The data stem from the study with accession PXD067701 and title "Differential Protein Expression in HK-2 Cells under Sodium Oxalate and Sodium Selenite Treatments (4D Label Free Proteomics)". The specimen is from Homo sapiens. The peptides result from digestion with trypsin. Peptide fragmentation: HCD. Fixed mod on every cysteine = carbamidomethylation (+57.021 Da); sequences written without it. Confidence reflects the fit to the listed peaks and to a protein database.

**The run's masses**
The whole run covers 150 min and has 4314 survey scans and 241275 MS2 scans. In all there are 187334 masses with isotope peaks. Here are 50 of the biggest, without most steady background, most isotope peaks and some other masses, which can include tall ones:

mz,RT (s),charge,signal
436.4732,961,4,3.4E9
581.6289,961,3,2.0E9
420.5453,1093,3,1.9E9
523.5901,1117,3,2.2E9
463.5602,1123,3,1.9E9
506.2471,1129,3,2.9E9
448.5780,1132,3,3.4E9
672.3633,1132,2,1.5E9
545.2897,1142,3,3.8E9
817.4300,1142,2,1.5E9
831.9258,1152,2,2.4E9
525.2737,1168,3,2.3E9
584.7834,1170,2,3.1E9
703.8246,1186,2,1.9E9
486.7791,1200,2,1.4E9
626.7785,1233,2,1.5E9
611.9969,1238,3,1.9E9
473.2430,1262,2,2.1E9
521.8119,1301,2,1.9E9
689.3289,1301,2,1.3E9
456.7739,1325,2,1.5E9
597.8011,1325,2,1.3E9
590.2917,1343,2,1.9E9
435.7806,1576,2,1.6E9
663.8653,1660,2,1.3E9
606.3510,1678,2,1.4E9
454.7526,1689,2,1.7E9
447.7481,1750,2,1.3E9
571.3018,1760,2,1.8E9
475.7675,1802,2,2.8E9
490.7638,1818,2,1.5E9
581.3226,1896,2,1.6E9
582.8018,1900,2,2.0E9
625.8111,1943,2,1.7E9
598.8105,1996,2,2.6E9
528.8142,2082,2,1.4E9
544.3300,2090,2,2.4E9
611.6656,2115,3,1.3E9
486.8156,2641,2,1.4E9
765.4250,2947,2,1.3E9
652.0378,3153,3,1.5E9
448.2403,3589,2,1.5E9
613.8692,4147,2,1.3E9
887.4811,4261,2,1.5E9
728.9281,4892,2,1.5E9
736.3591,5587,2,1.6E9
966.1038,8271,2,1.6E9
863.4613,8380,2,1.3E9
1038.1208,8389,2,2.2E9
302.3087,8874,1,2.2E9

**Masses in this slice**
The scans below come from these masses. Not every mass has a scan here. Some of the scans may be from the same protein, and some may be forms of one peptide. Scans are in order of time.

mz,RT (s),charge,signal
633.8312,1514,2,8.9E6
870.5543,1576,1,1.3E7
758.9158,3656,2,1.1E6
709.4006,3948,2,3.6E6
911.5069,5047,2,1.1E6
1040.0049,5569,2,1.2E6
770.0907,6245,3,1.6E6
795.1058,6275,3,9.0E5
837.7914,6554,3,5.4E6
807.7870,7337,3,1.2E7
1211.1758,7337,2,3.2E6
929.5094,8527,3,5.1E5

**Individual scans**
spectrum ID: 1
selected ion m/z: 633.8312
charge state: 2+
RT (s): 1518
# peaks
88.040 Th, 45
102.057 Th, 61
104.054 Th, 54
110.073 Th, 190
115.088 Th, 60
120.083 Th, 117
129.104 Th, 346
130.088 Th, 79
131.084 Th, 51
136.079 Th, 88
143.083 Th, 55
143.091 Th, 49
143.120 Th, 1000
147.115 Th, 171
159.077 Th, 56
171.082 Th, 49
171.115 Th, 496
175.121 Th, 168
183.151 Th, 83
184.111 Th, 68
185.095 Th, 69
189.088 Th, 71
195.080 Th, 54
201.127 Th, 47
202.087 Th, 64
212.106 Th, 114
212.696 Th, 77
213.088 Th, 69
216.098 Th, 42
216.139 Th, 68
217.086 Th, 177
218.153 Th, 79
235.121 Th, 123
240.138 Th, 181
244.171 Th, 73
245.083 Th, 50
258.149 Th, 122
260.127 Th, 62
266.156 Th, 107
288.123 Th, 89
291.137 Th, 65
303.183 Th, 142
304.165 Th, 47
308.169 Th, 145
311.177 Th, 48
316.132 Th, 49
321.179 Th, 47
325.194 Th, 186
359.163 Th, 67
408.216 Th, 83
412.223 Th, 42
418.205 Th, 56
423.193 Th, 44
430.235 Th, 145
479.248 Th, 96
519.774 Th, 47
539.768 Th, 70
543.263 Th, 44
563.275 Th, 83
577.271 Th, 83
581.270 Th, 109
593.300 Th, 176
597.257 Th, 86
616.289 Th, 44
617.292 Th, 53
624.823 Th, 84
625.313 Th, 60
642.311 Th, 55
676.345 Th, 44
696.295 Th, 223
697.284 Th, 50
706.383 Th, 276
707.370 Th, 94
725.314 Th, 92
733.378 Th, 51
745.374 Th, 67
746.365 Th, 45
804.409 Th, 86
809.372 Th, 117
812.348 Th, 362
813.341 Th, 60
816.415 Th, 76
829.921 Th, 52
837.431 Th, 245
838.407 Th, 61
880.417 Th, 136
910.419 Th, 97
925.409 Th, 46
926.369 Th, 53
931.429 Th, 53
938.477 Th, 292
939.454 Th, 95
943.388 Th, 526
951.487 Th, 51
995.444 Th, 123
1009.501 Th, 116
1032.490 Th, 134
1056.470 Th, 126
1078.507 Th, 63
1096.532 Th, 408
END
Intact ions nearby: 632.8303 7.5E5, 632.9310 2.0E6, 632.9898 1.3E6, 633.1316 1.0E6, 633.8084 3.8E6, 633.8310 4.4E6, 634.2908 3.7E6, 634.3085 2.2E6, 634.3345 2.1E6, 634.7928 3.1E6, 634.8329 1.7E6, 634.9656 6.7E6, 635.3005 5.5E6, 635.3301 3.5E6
Fragment ions: 147.115 y1, 321.179 y3, 408.216 y4, 479.248 y5, 593.300 y6, 706.383 y7, 837.431 y8, 938.477 y9, 1009.501 y10, 1096.532 y11, 171.115 b2, 258.149 b3, 430.235 b5, 129.104 y1-H2O, 130.088 y1-NH3, 216.139 y2-H2O, 539.768 y11-H2O++, 240.138 b3-H2O, 311.177 b4-H2O, 412.223 b5-H2O, 543.263 b6-H2O, 143.120 a2, 624.823 parent-H2O++, 625.313 parent-NH3++, 260.127 internal SAT, 104.054 imm(M)
Likeliest peptide: GISATMLNASSSK
Est. probability: 99%
Source protein: ATP-dependent DNA helicase Q1 (RECQL, P46063)

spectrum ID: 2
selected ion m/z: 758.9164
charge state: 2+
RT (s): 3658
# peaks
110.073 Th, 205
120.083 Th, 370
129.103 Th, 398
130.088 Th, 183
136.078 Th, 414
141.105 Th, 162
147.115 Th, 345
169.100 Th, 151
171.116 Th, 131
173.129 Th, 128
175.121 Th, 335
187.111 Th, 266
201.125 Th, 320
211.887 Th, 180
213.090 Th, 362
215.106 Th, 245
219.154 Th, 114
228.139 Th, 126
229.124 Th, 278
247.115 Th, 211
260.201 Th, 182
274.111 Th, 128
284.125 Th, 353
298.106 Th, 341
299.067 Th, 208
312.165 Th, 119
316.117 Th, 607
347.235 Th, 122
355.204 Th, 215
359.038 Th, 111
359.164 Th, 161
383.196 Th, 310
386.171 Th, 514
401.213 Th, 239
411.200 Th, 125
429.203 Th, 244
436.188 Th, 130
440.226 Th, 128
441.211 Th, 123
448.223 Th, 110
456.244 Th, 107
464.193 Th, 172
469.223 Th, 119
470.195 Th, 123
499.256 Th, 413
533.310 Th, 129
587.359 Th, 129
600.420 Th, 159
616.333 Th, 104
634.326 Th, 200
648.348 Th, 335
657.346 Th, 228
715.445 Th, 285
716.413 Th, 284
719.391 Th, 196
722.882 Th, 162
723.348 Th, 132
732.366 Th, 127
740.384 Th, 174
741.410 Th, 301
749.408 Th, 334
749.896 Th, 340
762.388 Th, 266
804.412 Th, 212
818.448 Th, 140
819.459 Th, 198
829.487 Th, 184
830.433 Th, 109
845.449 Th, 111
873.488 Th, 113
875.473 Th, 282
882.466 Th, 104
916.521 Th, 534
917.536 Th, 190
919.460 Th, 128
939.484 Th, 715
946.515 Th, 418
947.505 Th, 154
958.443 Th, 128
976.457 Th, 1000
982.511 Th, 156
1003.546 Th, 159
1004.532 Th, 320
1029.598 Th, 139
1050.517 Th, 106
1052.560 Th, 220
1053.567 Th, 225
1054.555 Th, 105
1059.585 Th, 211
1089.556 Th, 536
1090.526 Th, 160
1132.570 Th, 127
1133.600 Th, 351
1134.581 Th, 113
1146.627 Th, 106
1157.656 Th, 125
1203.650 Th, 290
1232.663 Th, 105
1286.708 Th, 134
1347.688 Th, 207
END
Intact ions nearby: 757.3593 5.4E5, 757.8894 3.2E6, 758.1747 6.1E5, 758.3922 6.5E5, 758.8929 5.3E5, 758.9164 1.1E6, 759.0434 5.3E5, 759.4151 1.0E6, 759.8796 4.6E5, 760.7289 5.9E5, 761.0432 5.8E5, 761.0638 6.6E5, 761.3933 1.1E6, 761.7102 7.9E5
Fragment ions: 175.121 y1, 448.223 y4, 634.326 y6, 762.388 y7, 875.473 y8, 946.515 y9, 1059.585 y10, 1146.627 y11, 1203.650 y12, 215.106 b2, 440.226 b5-H2O, 187.111 a2
Likeliest peptide: DVVGSLALQSVGESR
Est. probability: 90%
Source protein: NGFI-A-binding protein 1 (NAB1, Q13506)

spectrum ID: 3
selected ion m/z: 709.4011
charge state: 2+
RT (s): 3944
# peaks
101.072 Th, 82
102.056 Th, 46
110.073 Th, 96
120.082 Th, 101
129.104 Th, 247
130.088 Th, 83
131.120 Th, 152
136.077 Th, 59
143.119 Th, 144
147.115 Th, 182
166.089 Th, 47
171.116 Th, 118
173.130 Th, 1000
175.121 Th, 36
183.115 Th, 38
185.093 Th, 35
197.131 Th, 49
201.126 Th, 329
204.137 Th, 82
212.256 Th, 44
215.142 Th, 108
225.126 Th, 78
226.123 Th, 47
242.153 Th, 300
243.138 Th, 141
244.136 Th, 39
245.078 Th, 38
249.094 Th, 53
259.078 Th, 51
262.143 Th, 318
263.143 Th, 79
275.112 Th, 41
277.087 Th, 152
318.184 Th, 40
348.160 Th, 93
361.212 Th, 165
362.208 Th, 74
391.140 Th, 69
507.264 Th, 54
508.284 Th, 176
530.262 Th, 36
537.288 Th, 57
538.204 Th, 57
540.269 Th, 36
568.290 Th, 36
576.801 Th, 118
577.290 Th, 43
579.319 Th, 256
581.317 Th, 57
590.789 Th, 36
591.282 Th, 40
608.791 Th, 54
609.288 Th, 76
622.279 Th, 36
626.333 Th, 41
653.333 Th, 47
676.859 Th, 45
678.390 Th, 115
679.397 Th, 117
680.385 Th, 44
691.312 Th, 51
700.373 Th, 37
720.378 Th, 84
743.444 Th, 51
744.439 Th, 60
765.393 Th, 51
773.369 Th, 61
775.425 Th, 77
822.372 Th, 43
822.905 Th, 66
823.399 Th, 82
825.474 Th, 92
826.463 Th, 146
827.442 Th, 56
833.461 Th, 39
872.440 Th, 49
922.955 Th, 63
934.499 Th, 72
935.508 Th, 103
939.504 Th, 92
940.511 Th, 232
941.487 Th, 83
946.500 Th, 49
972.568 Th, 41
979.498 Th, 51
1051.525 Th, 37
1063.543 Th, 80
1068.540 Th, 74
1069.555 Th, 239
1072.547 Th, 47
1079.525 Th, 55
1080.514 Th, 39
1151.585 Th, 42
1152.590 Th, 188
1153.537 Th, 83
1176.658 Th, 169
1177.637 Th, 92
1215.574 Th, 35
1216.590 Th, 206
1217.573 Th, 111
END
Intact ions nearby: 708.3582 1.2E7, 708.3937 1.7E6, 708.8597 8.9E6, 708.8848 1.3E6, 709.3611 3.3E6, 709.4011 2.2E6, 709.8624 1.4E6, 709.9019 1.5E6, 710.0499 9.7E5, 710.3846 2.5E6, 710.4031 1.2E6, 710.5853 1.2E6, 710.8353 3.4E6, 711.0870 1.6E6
Fragment ions: 147.115 y1, 204.137 y2, 507.264 y5, 720.378 y7, 833.461 y8, 934.499 y9, 1063.543 y10, 1176.658 y11, 242.153 b2, 129.104 y1-H2O, 130.088 y1-NH3, 225.126 b2-NH3, 101.072 imm(Q), 102.056 imm(E)
Likeliest peptide: LQLETINVTMAGK
Est. probability: 90%
Source protein: ATP-dependent DNA helicase Q1 (RECQL, P46063)

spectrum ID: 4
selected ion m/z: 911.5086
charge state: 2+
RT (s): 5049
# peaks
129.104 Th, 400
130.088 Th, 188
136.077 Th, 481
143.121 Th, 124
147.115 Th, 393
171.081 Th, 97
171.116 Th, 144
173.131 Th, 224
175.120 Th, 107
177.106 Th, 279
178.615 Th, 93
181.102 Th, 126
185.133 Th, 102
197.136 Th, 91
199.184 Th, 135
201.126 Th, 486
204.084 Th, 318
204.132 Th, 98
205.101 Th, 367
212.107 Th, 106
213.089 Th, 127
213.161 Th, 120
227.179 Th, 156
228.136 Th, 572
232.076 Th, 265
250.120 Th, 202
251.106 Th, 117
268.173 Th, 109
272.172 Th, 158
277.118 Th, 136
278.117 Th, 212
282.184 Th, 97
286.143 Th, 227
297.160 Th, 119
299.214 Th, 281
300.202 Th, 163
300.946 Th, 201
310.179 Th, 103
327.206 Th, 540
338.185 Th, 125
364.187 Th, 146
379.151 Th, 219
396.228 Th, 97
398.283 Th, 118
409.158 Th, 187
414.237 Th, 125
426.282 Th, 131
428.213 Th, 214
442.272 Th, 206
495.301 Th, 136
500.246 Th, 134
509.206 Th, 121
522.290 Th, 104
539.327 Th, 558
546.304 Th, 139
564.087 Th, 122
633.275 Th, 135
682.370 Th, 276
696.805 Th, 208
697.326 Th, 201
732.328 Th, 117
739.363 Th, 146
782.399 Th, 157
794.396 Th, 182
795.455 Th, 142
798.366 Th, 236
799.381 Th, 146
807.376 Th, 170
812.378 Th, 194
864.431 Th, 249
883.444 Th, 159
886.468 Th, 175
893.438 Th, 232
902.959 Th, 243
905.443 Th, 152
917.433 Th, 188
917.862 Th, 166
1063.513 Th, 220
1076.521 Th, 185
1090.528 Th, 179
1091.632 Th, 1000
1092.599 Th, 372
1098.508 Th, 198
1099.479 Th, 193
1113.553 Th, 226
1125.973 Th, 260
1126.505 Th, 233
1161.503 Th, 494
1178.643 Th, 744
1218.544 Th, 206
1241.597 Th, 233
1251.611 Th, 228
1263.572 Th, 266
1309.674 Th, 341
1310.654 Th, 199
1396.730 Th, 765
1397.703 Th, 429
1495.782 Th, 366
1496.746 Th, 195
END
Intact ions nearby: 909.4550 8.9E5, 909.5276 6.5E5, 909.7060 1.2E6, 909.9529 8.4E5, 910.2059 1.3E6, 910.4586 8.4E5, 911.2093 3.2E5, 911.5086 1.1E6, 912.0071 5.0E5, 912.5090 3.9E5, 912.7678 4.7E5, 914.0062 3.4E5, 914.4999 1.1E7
Fragment ions: 147.115 y1, 310.179 y2, 682.370 y6, 795.455 y7, 546.304 y10++, 1178.643 y11, 1309.674 y12, 1396.730 y13, 1495.782 y14, 228.136 b3, 327.206 b4, 129.104 y1-H2O, 130.088 y1-NH3, 495.301 b6-H2O, 136.077 imm(Y)
Likeliest peptide: AGVVVSMSPAQLGTTIYK
Est. probability: 99%
Source protein: Succinate--CoA ligase [ADP/GDP-forming] subunit alpha, mitochondrial (SUCLG1, P53597)

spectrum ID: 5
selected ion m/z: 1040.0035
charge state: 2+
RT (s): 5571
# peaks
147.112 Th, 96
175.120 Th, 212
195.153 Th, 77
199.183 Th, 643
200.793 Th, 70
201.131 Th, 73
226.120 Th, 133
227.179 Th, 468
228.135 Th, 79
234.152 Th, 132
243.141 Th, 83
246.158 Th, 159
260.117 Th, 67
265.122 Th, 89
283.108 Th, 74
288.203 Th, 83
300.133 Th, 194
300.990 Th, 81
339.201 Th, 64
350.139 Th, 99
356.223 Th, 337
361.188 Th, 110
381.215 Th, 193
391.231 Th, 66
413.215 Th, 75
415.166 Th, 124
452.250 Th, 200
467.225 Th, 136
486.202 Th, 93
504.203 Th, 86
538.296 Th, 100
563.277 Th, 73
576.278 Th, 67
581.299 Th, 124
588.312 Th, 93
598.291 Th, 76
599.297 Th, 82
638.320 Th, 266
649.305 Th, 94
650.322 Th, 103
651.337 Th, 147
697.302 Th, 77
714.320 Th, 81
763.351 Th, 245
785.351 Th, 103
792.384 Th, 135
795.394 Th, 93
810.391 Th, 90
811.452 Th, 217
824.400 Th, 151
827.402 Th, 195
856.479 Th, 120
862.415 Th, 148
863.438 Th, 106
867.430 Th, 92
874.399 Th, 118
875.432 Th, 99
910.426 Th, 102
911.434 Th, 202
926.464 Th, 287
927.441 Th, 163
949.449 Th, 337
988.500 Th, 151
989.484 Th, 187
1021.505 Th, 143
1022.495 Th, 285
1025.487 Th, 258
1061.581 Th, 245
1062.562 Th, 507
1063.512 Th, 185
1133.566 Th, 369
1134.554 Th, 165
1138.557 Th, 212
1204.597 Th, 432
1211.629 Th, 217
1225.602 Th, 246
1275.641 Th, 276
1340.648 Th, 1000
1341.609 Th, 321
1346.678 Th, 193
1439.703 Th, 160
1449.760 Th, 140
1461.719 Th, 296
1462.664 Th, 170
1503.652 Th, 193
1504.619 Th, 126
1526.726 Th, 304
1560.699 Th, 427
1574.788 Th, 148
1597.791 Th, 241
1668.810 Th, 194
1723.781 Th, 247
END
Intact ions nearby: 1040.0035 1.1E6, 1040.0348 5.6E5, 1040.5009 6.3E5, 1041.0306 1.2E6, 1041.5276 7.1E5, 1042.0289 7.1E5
Fragment ions: 175.120 y1, 763.351 y6, 862.415 y7, 949.449 y8, 1133.566 y10, 1204.597 y11, 1275.641 y12, 638.320 y12++, 1346.678 y13, 1461.719 y14, 1574.788 y15, 504.203 b5, 874.399 b9, 785.351 b8-H2O
Likeliest peptide: ESSEALDAAAALSVAECVER isolated at M+1
Est. probability: 99%
Source protein: NGFI-A-binding protein 1 (NAB1, Q13506)

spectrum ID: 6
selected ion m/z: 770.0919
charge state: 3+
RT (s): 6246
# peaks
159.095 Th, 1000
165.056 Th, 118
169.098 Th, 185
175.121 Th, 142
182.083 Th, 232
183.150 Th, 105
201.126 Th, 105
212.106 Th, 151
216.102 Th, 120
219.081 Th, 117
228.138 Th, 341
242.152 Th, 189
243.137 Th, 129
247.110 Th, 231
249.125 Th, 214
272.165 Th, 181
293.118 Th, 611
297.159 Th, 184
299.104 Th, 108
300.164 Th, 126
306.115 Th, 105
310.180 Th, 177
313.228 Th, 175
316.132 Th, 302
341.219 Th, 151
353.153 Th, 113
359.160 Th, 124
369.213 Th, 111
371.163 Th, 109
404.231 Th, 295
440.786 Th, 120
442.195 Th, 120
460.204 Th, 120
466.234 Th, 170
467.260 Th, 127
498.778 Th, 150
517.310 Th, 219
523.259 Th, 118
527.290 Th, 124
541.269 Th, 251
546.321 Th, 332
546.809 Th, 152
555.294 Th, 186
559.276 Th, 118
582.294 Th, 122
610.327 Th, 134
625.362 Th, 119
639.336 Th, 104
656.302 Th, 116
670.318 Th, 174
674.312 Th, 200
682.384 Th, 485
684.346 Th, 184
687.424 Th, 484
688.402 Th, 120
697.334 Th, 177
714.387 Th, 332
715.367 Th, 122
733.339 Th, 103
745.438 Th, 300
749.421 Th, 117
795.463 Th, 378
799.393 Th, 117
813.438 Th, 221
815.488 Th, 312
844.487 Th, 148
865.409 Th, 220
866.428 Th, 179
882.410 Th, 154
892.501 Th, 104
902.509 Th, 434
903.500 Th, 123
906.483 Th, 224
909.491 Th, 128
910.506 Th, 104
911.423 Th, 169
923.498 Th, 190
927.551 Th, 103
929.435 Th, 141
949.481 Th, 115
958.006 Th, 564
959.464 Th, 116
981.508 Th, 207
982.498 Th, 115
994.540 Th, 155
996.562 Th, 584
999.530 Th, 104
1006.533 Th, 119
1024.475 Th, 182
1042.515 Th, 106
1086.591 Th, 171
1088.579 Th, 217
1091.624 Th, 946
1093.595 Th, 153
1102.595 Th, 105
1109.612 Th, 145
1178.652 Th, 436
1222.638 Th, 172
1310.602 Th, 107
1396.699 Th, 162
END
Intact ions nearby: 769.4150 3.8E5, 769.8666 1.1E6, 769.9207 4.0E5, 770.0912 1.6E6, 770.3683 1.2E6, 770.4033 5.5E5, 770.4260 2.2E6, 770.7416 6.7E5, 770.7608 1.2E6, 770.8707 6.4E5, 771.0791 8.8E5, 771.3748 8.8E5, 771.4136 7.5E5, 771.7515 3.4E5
Relative to scan 4, this peptide measures about 486.25 Da heavier. Recurring here: that scan's y2, y6, y7 and y11. Moved by the same mass: scan 4's b3 to 714.387 (b8 here).
Fragment ions: 310.180 y2, 625.362 y5, 682.384 y6, 795.463 y7, 994.540 y9, 1091.624 y10, 546.321 y10++, 1178.652 y11, 1396.699 y13, 272.165 b3, 714.387 b8, 813.438 b9, 999.530 b11, 906.483 y8-NH3, 902.509 y18-H2O++, 1102.595 y22-NH3++, 541.269 b6-NH3, 216.102 internal SAG, 228.138 internal AGV, 297.159 internal PAQ, 306.115 internal SMS
Likeliest peptide: SALQSAGVVVSMSPAQLGTTIYK
Est. probability: 99%
Source protein: Succinate--CoA ligase [ADP/GDP-forming] subunit alpha, mitochondrial (SUCLG1, P53597)

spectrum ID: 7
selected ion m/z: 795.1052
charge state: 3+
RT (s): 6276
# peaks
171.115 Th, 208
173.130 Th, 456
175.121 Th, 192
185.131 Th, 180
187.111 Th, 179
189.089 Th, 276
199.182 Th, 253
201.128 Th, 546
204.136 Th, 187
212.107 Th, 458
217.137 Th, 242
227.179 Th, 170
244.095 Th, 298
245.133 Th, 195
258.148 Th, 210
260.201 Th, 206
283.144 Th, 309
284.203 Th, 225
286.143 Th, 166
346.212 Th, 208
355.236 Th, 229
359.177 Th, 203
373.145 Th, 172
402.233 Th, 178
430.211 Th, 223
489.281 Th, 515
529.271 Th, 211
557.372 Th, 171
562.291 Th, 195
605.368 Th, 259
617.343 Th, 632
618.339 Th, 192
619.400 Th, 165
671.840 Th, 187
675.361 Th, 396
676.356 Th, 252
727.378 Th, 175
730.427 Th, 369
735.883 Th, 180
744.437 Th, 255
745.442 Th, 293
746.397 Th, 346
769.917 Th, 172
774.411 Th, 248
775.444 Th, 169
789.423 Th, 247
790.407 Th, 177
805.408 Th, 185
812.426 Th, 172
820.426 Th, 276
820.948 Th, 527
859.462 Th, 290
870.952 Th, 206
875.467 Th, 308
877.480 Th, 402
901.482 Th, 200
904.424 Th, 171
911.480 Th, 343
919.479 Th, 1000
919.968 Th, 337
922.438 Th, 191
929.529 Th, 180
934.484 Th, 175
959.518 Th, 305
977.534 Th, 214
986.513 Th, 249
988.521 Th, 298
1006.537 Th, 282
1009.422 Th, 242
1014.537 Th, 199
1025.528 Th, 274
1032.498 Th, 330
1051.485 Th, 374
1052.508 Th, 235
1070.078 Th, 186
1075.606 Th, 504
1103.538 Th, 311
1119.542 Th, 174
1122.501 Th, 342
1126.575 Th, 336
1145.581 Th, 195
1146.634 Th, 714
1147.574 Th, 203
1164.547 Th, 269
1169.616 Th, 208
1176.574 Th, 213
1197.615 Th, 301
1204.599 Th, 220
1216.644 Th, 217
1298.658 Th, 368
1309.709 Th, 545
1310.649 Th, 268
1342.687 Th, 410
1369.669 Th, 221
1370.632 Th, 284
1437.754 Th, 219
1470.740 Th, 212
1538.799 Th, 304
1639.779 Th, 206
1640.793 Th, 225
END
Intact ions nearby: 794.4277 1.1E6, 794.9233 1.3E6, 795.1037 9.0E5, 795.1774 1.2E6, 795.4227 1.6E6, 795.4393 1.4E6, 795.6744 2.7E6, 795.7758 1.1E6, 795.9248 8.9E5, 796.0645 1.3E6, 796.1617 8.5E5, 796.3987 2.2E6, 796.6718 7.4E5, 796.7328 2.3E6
Fragment ions: 346.212 y3, 562.291 y5, 675.361 y6, 911.480 y8, 1025.528 y9, 1126.575 y10, 1197.615 y11, 1298.658 y12, 1470.740 y14, 735.883 y14++, 820.948 y16++, 877.480 y17++, 977.534 y19++, 1070.078 y21++, 245.133 b2, 359.177 b3, 430.211 b4, 805.408 b16++, 258.148 y2-NH3, 676.356 y13-H2O++, 727.378 y14-NH3++, 812.426 y16-NH3++, 1169.616 b12-NH3, 217.137 a2, 789.423 parent-NH3+++
Likeliest peptide: FPNASLIGLTATATNHVLTDAQK
Est. probability: 99%
Source protein: ATP-dependent DNA helicase Q1 (RECQL, P46063)

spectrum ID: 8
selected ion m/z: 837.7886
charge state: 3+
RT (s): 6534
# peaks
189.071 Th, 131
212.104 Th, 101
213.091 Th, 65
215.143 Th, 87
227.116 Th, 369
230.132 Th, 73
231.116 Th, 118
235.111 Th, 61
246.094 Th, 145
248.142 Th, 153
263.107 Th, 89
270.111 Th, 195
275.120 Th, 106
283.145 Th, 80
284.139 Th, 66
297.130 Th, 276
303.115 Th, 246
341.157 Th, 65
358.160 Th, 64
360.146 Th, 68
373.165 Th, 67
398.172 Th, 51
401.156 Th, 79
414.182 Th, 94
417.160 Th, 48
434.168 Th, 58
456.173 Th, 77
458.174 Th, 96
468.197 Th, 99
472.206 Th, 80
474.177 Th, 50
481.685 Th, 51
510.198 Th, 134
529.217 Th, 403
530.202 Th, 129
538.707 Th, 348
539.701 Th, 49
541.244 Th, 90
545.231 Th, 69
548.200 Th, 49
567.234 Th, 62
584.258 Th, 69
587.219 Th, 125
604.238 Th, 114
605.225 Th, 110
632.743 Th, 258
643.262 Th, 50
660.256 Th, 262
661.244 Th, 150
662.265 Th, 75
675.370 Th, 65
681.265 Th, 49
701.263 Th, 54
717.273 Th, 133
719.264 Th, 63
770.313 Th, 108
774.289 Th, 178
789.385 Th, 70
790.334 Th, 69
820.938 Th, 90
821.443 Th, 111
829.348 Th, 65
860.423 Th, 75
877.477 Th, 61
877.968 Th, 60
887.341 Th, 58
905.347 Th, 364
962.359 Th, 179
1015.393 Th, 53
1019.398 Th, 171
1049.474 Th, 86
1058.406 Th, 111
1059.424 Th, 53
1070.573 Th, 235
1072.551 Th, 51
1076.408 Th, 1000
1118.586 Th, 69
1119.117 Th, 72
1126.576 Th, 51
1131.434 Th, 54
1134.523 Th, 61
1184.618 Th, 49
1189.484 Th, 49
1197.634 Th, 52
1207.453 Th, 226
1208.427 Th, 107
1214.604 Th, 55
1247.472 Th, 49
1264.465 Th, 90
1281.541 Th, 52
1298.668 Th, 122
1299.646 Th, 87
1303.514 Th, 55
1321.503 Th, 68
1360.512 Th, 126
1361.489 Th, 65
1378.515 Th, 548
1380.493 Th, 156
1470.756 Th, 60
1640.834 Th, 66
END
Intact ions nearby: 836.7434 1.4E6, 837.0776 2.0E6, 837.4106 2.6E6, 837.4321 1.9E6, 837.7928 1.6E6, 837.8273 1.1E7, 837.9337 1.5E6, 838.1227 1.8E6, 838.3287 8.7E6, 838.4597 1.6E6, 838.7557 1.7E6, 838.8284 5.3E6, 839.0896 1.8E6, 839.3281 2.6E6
Compared with scan 7, this peptide measures about 128.05 Da heavier. Recurring here: scan 7's y6, y10, y11, y12, y14, y16++ and y17++.
Fragment ions: 675.370 y6, 1126.576 y10, 1197.634 y11, 1298.668 y12, 1470.756 y14, 1640.834 y16, 820.938 y16++, 877.477 y17++, 1118.586 y22++, 541.244 b5-NH3, 248.142 a2, 821.443 y16++ iso1
Likeliest peptide: QFPNASLIGLTATATNHVLTDAQK
Est. probability: 90%
Source protein: ATP-dependent DNA helicase Q1 (RECQL, P46063)
Apparently also in the isolation window: DPGMGAMGGMGGGMGGGMF/2 at m/z 837.83, with 270.111 b3, 458.174 b5, 717.273 b8, 774.289 b9, 962.359 b11, 1264.465 b15

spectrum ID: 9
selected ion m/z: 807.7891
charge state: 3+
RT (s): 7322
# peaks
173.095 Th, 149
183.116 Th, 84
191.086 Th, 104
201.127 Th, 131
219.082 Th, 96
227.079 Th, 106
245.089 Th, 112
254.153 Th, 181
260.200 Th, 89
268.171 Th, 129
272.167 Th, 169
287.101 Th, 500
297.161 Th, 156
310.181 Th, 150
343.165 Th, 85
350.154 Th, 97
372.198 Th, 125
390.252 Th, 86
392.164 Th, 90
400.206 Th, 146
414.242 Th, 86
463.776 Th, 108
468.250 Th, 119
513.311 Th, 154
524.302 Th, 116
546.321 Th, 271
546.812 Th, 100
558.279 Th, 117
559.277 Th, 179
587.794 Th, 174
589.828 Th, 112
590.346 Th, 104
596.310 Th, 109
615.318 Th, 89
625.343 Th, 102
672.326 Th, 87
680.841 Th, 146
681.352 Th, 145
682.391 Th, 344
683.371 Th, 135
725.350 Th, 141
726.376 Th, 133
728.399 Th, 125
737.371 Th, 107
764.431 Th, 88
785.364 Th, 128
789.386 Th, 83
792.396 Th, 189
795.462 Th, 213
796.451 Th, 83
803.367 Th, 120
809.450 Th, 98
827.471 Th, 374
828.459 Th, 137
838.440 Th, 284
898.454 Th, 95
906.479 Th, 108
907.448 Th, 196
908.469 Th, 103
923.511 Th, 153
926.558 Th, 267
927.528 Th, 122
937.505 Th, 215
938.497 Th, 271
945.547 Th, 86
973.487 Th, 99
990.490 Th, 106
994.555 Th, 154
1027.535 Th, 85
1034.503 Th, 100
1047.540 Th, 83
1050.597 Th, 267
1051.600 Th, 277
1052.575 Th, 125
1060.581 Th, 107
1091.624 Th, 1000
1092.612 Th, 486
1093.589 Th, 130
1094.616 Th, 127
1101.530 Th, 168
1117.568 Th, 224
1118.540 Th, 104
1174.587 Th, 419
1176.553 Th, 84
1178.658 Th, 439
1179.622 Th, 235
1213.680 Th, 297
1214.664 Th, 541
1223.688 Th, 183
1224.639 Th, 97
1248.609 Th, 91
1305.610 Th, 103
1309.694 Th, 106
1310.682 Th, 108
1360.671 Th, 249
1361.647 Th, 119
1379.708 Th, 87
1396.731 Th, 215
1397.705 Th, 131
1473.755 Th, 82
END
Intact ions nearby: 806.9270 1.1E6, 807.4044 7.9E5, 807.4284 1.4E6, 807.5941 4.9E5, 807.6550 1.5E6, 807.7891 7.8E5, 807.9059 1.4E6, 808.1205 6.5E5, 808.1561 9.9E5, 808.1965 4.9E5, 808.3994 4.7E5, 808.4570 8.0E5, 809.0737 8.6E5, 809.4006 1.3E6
Compared with scan 6, the neutral mass is about 113.09 Da heavier. Shared peaks include scan 6's y2, y6, y7, y9, y10, y10++ and y11. Moved by the same mass: that scan's b8 to 827.471 (b9 here).
Fragment ions: 310.181 y2, 524.302 y4, 682.391 y6, 795.462 y7, 923.511 y8, 994.555 y9, 1091.624 y10, 546.321 y10++, 1178.658 y11, 589.828 y11++, 1309.694 y12, 1396.731 y13, 201.127 b2, 272.167 b3, 513.311 b5, 728.399 b8, 827.471 b9, 926.558 b10, 906.479 y8-NH3, 1379.708 y13-NH3, 183.116 b2-H2O, 254.153 b3-H2O, 809.450 b9-H2O, 1094.616 b12-H2O, 297.161 internal PAQ
Likeliest peptide: ISALQSAGVVVSMSPAQLGTTIYK
Est. probability: 99%
Source protein: Succinate--CoA ligase [ADP/GDP-forming] subunit alpha, mitochondrial (SUCLG1, P53597)
Apparently also in the isolation window: FSSHVSGTLGQFYQDVLWGPLDTADDSKR/4 at m/z 807.40, with 390.252 y3, 792.396 y7, 973.487 b10, 1174.587 y11, 1248.609 b12, 1360.671 y12, 1473.755 y13

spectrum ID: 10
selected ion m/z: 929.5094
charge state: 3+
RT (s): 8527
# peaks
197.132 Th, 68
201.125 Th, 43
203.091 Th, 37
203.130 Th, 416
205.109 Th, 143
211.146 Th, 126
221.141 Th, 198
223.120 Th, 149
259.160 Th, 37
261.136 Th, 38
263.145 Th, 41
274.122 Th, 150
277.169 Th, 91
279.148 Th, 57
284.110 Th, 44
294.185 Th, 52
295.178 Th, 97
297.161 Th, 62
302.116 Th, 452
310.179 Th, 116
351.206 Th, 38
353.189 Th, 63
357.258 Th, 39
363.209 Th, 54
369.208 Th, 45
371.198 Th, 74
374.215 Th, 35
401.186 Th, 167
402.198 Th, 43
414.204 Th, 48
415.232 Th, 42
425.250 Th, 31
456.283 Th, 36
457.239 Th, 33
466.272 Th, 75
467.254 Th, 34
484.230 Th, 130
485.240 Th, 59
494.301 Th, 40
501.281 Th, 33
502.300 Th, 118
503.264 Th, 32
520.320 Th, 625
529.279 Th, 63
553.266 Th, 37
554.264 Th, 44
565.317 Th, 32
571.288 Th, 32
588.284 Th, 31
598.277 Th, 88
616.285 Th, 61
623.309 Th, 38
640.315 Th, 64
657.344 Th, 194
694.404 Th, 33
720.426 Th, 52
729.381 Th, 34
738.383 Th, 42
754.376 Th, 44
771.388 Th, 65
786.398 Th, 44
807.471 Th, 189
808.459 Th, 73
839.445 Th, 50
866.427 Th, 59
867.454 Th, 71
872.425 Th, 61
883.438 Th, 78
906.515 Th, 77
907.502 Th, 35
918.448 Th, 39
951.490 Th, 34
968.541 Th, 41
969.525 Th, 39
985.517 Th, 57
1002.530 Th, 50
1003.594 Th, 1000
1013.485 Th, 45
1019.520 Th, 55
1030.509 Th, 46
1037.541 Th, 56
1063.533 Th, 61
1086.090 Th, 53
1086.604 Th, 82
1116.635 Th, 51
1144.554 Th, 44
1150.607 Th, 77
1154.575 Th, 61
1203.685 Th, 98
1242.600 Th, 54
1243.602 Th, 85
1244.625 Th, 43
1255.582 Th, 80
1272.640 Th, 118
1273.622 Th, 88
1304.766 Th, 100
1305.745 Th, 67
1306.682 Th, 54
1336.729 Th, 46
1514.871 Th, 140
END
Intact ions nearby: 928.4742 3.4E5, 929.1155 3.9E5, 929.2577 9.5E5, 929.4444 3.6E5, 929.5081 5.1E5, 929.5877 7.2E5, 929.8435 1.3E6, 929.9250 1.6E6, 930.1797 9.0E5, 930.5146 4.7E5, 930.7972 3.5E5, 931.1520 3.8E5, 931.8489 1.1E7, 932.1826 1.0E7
Fragment ions: 310.179 y2, 520.320 y4, 720.426 y6, 807.471 y7, 1003.594 y9, 502.300 y9++, 1304.766 y12, 302.116 b2, 401.186 b3, 616.285 b5, 883.438 b8, 1030.509 b9, 1144.554 b10, 284.110 b2-H2O, 484.230 b4-H2O, 598.277 b5-H2O, 866.427 b8-NH3, 1013.485 b9-NH3, 1255.582 b11-NH3, 274.122 a2, 588.284 a5, 197.132 internal PV, 201.125 internal VT, 211.146 internal PL, 371.198 internal PVSS, 503.264 internal LFNQ, 529.279 internal PGLFN, 657.344 internal PGLFNQ
Likeliest peptide: DWVTNPGLFNQPLTSLPVSSIPIYK
Est. probability: 99%
Source protein: NGFI-A-binding protein 1 (NAB1, Q13506)

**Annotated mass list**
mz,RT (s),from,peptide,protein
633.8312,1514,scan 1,GISATMLNASSSK,RECQL
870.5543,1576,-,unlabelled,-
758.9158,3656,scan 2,DVVGSLALQSVGESR,NAB1
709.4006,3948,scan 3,LQLETINVTMAGK,RECQL
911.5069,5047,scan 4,AGVVVSMSPAQLGTTIYK,SUCLG1
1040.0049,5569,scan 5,ESSEALDAAAALSVAECVER isolated at M+1,NAB1
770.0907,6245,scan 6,SALQSAGVVVSMSPAQLGTTIYK,SUCLG1
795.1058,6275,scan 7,FPNASLIGLTATATNHVLTDAQK,RECQL
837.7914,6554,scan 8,QFPNASLIGLTATATNHVLTDAQK,RECQL
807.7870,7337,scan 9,ISALQSAGVVVSMSPAQLGTTIYK,SUCLG1
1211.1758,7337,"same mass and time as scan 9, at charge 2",ISALQSAGVVVSMSPAQLGTTIYK,SUCLG1
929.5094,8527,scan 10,DWVTNPGLFNQPLTSLPVSSIPIYK,NAB1

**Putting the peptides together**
- Scans 1, 3, 7 and 8: 4 peptides of ATP-dependent DNA helicase Q1 (RECQL, P46063). These scans cover residues 95-107, 155-167 and 244-267 of its 649 residues.
- Scans 2, 5 and 10: 3 peptides of NGFI-A-binding protein 1 (NAB1, Q13506). These scans cover residues 74-98, 145-159 and 186-205 of its 487 residues.
- Scans 4, 6 and 9: 3 peptides of Succinate--CoA ligase [ADP/GDP-forming] subunit alpha, mitochondrial (SUCLG1, P53597). These scans cover residues 315-338 of its 346 residues.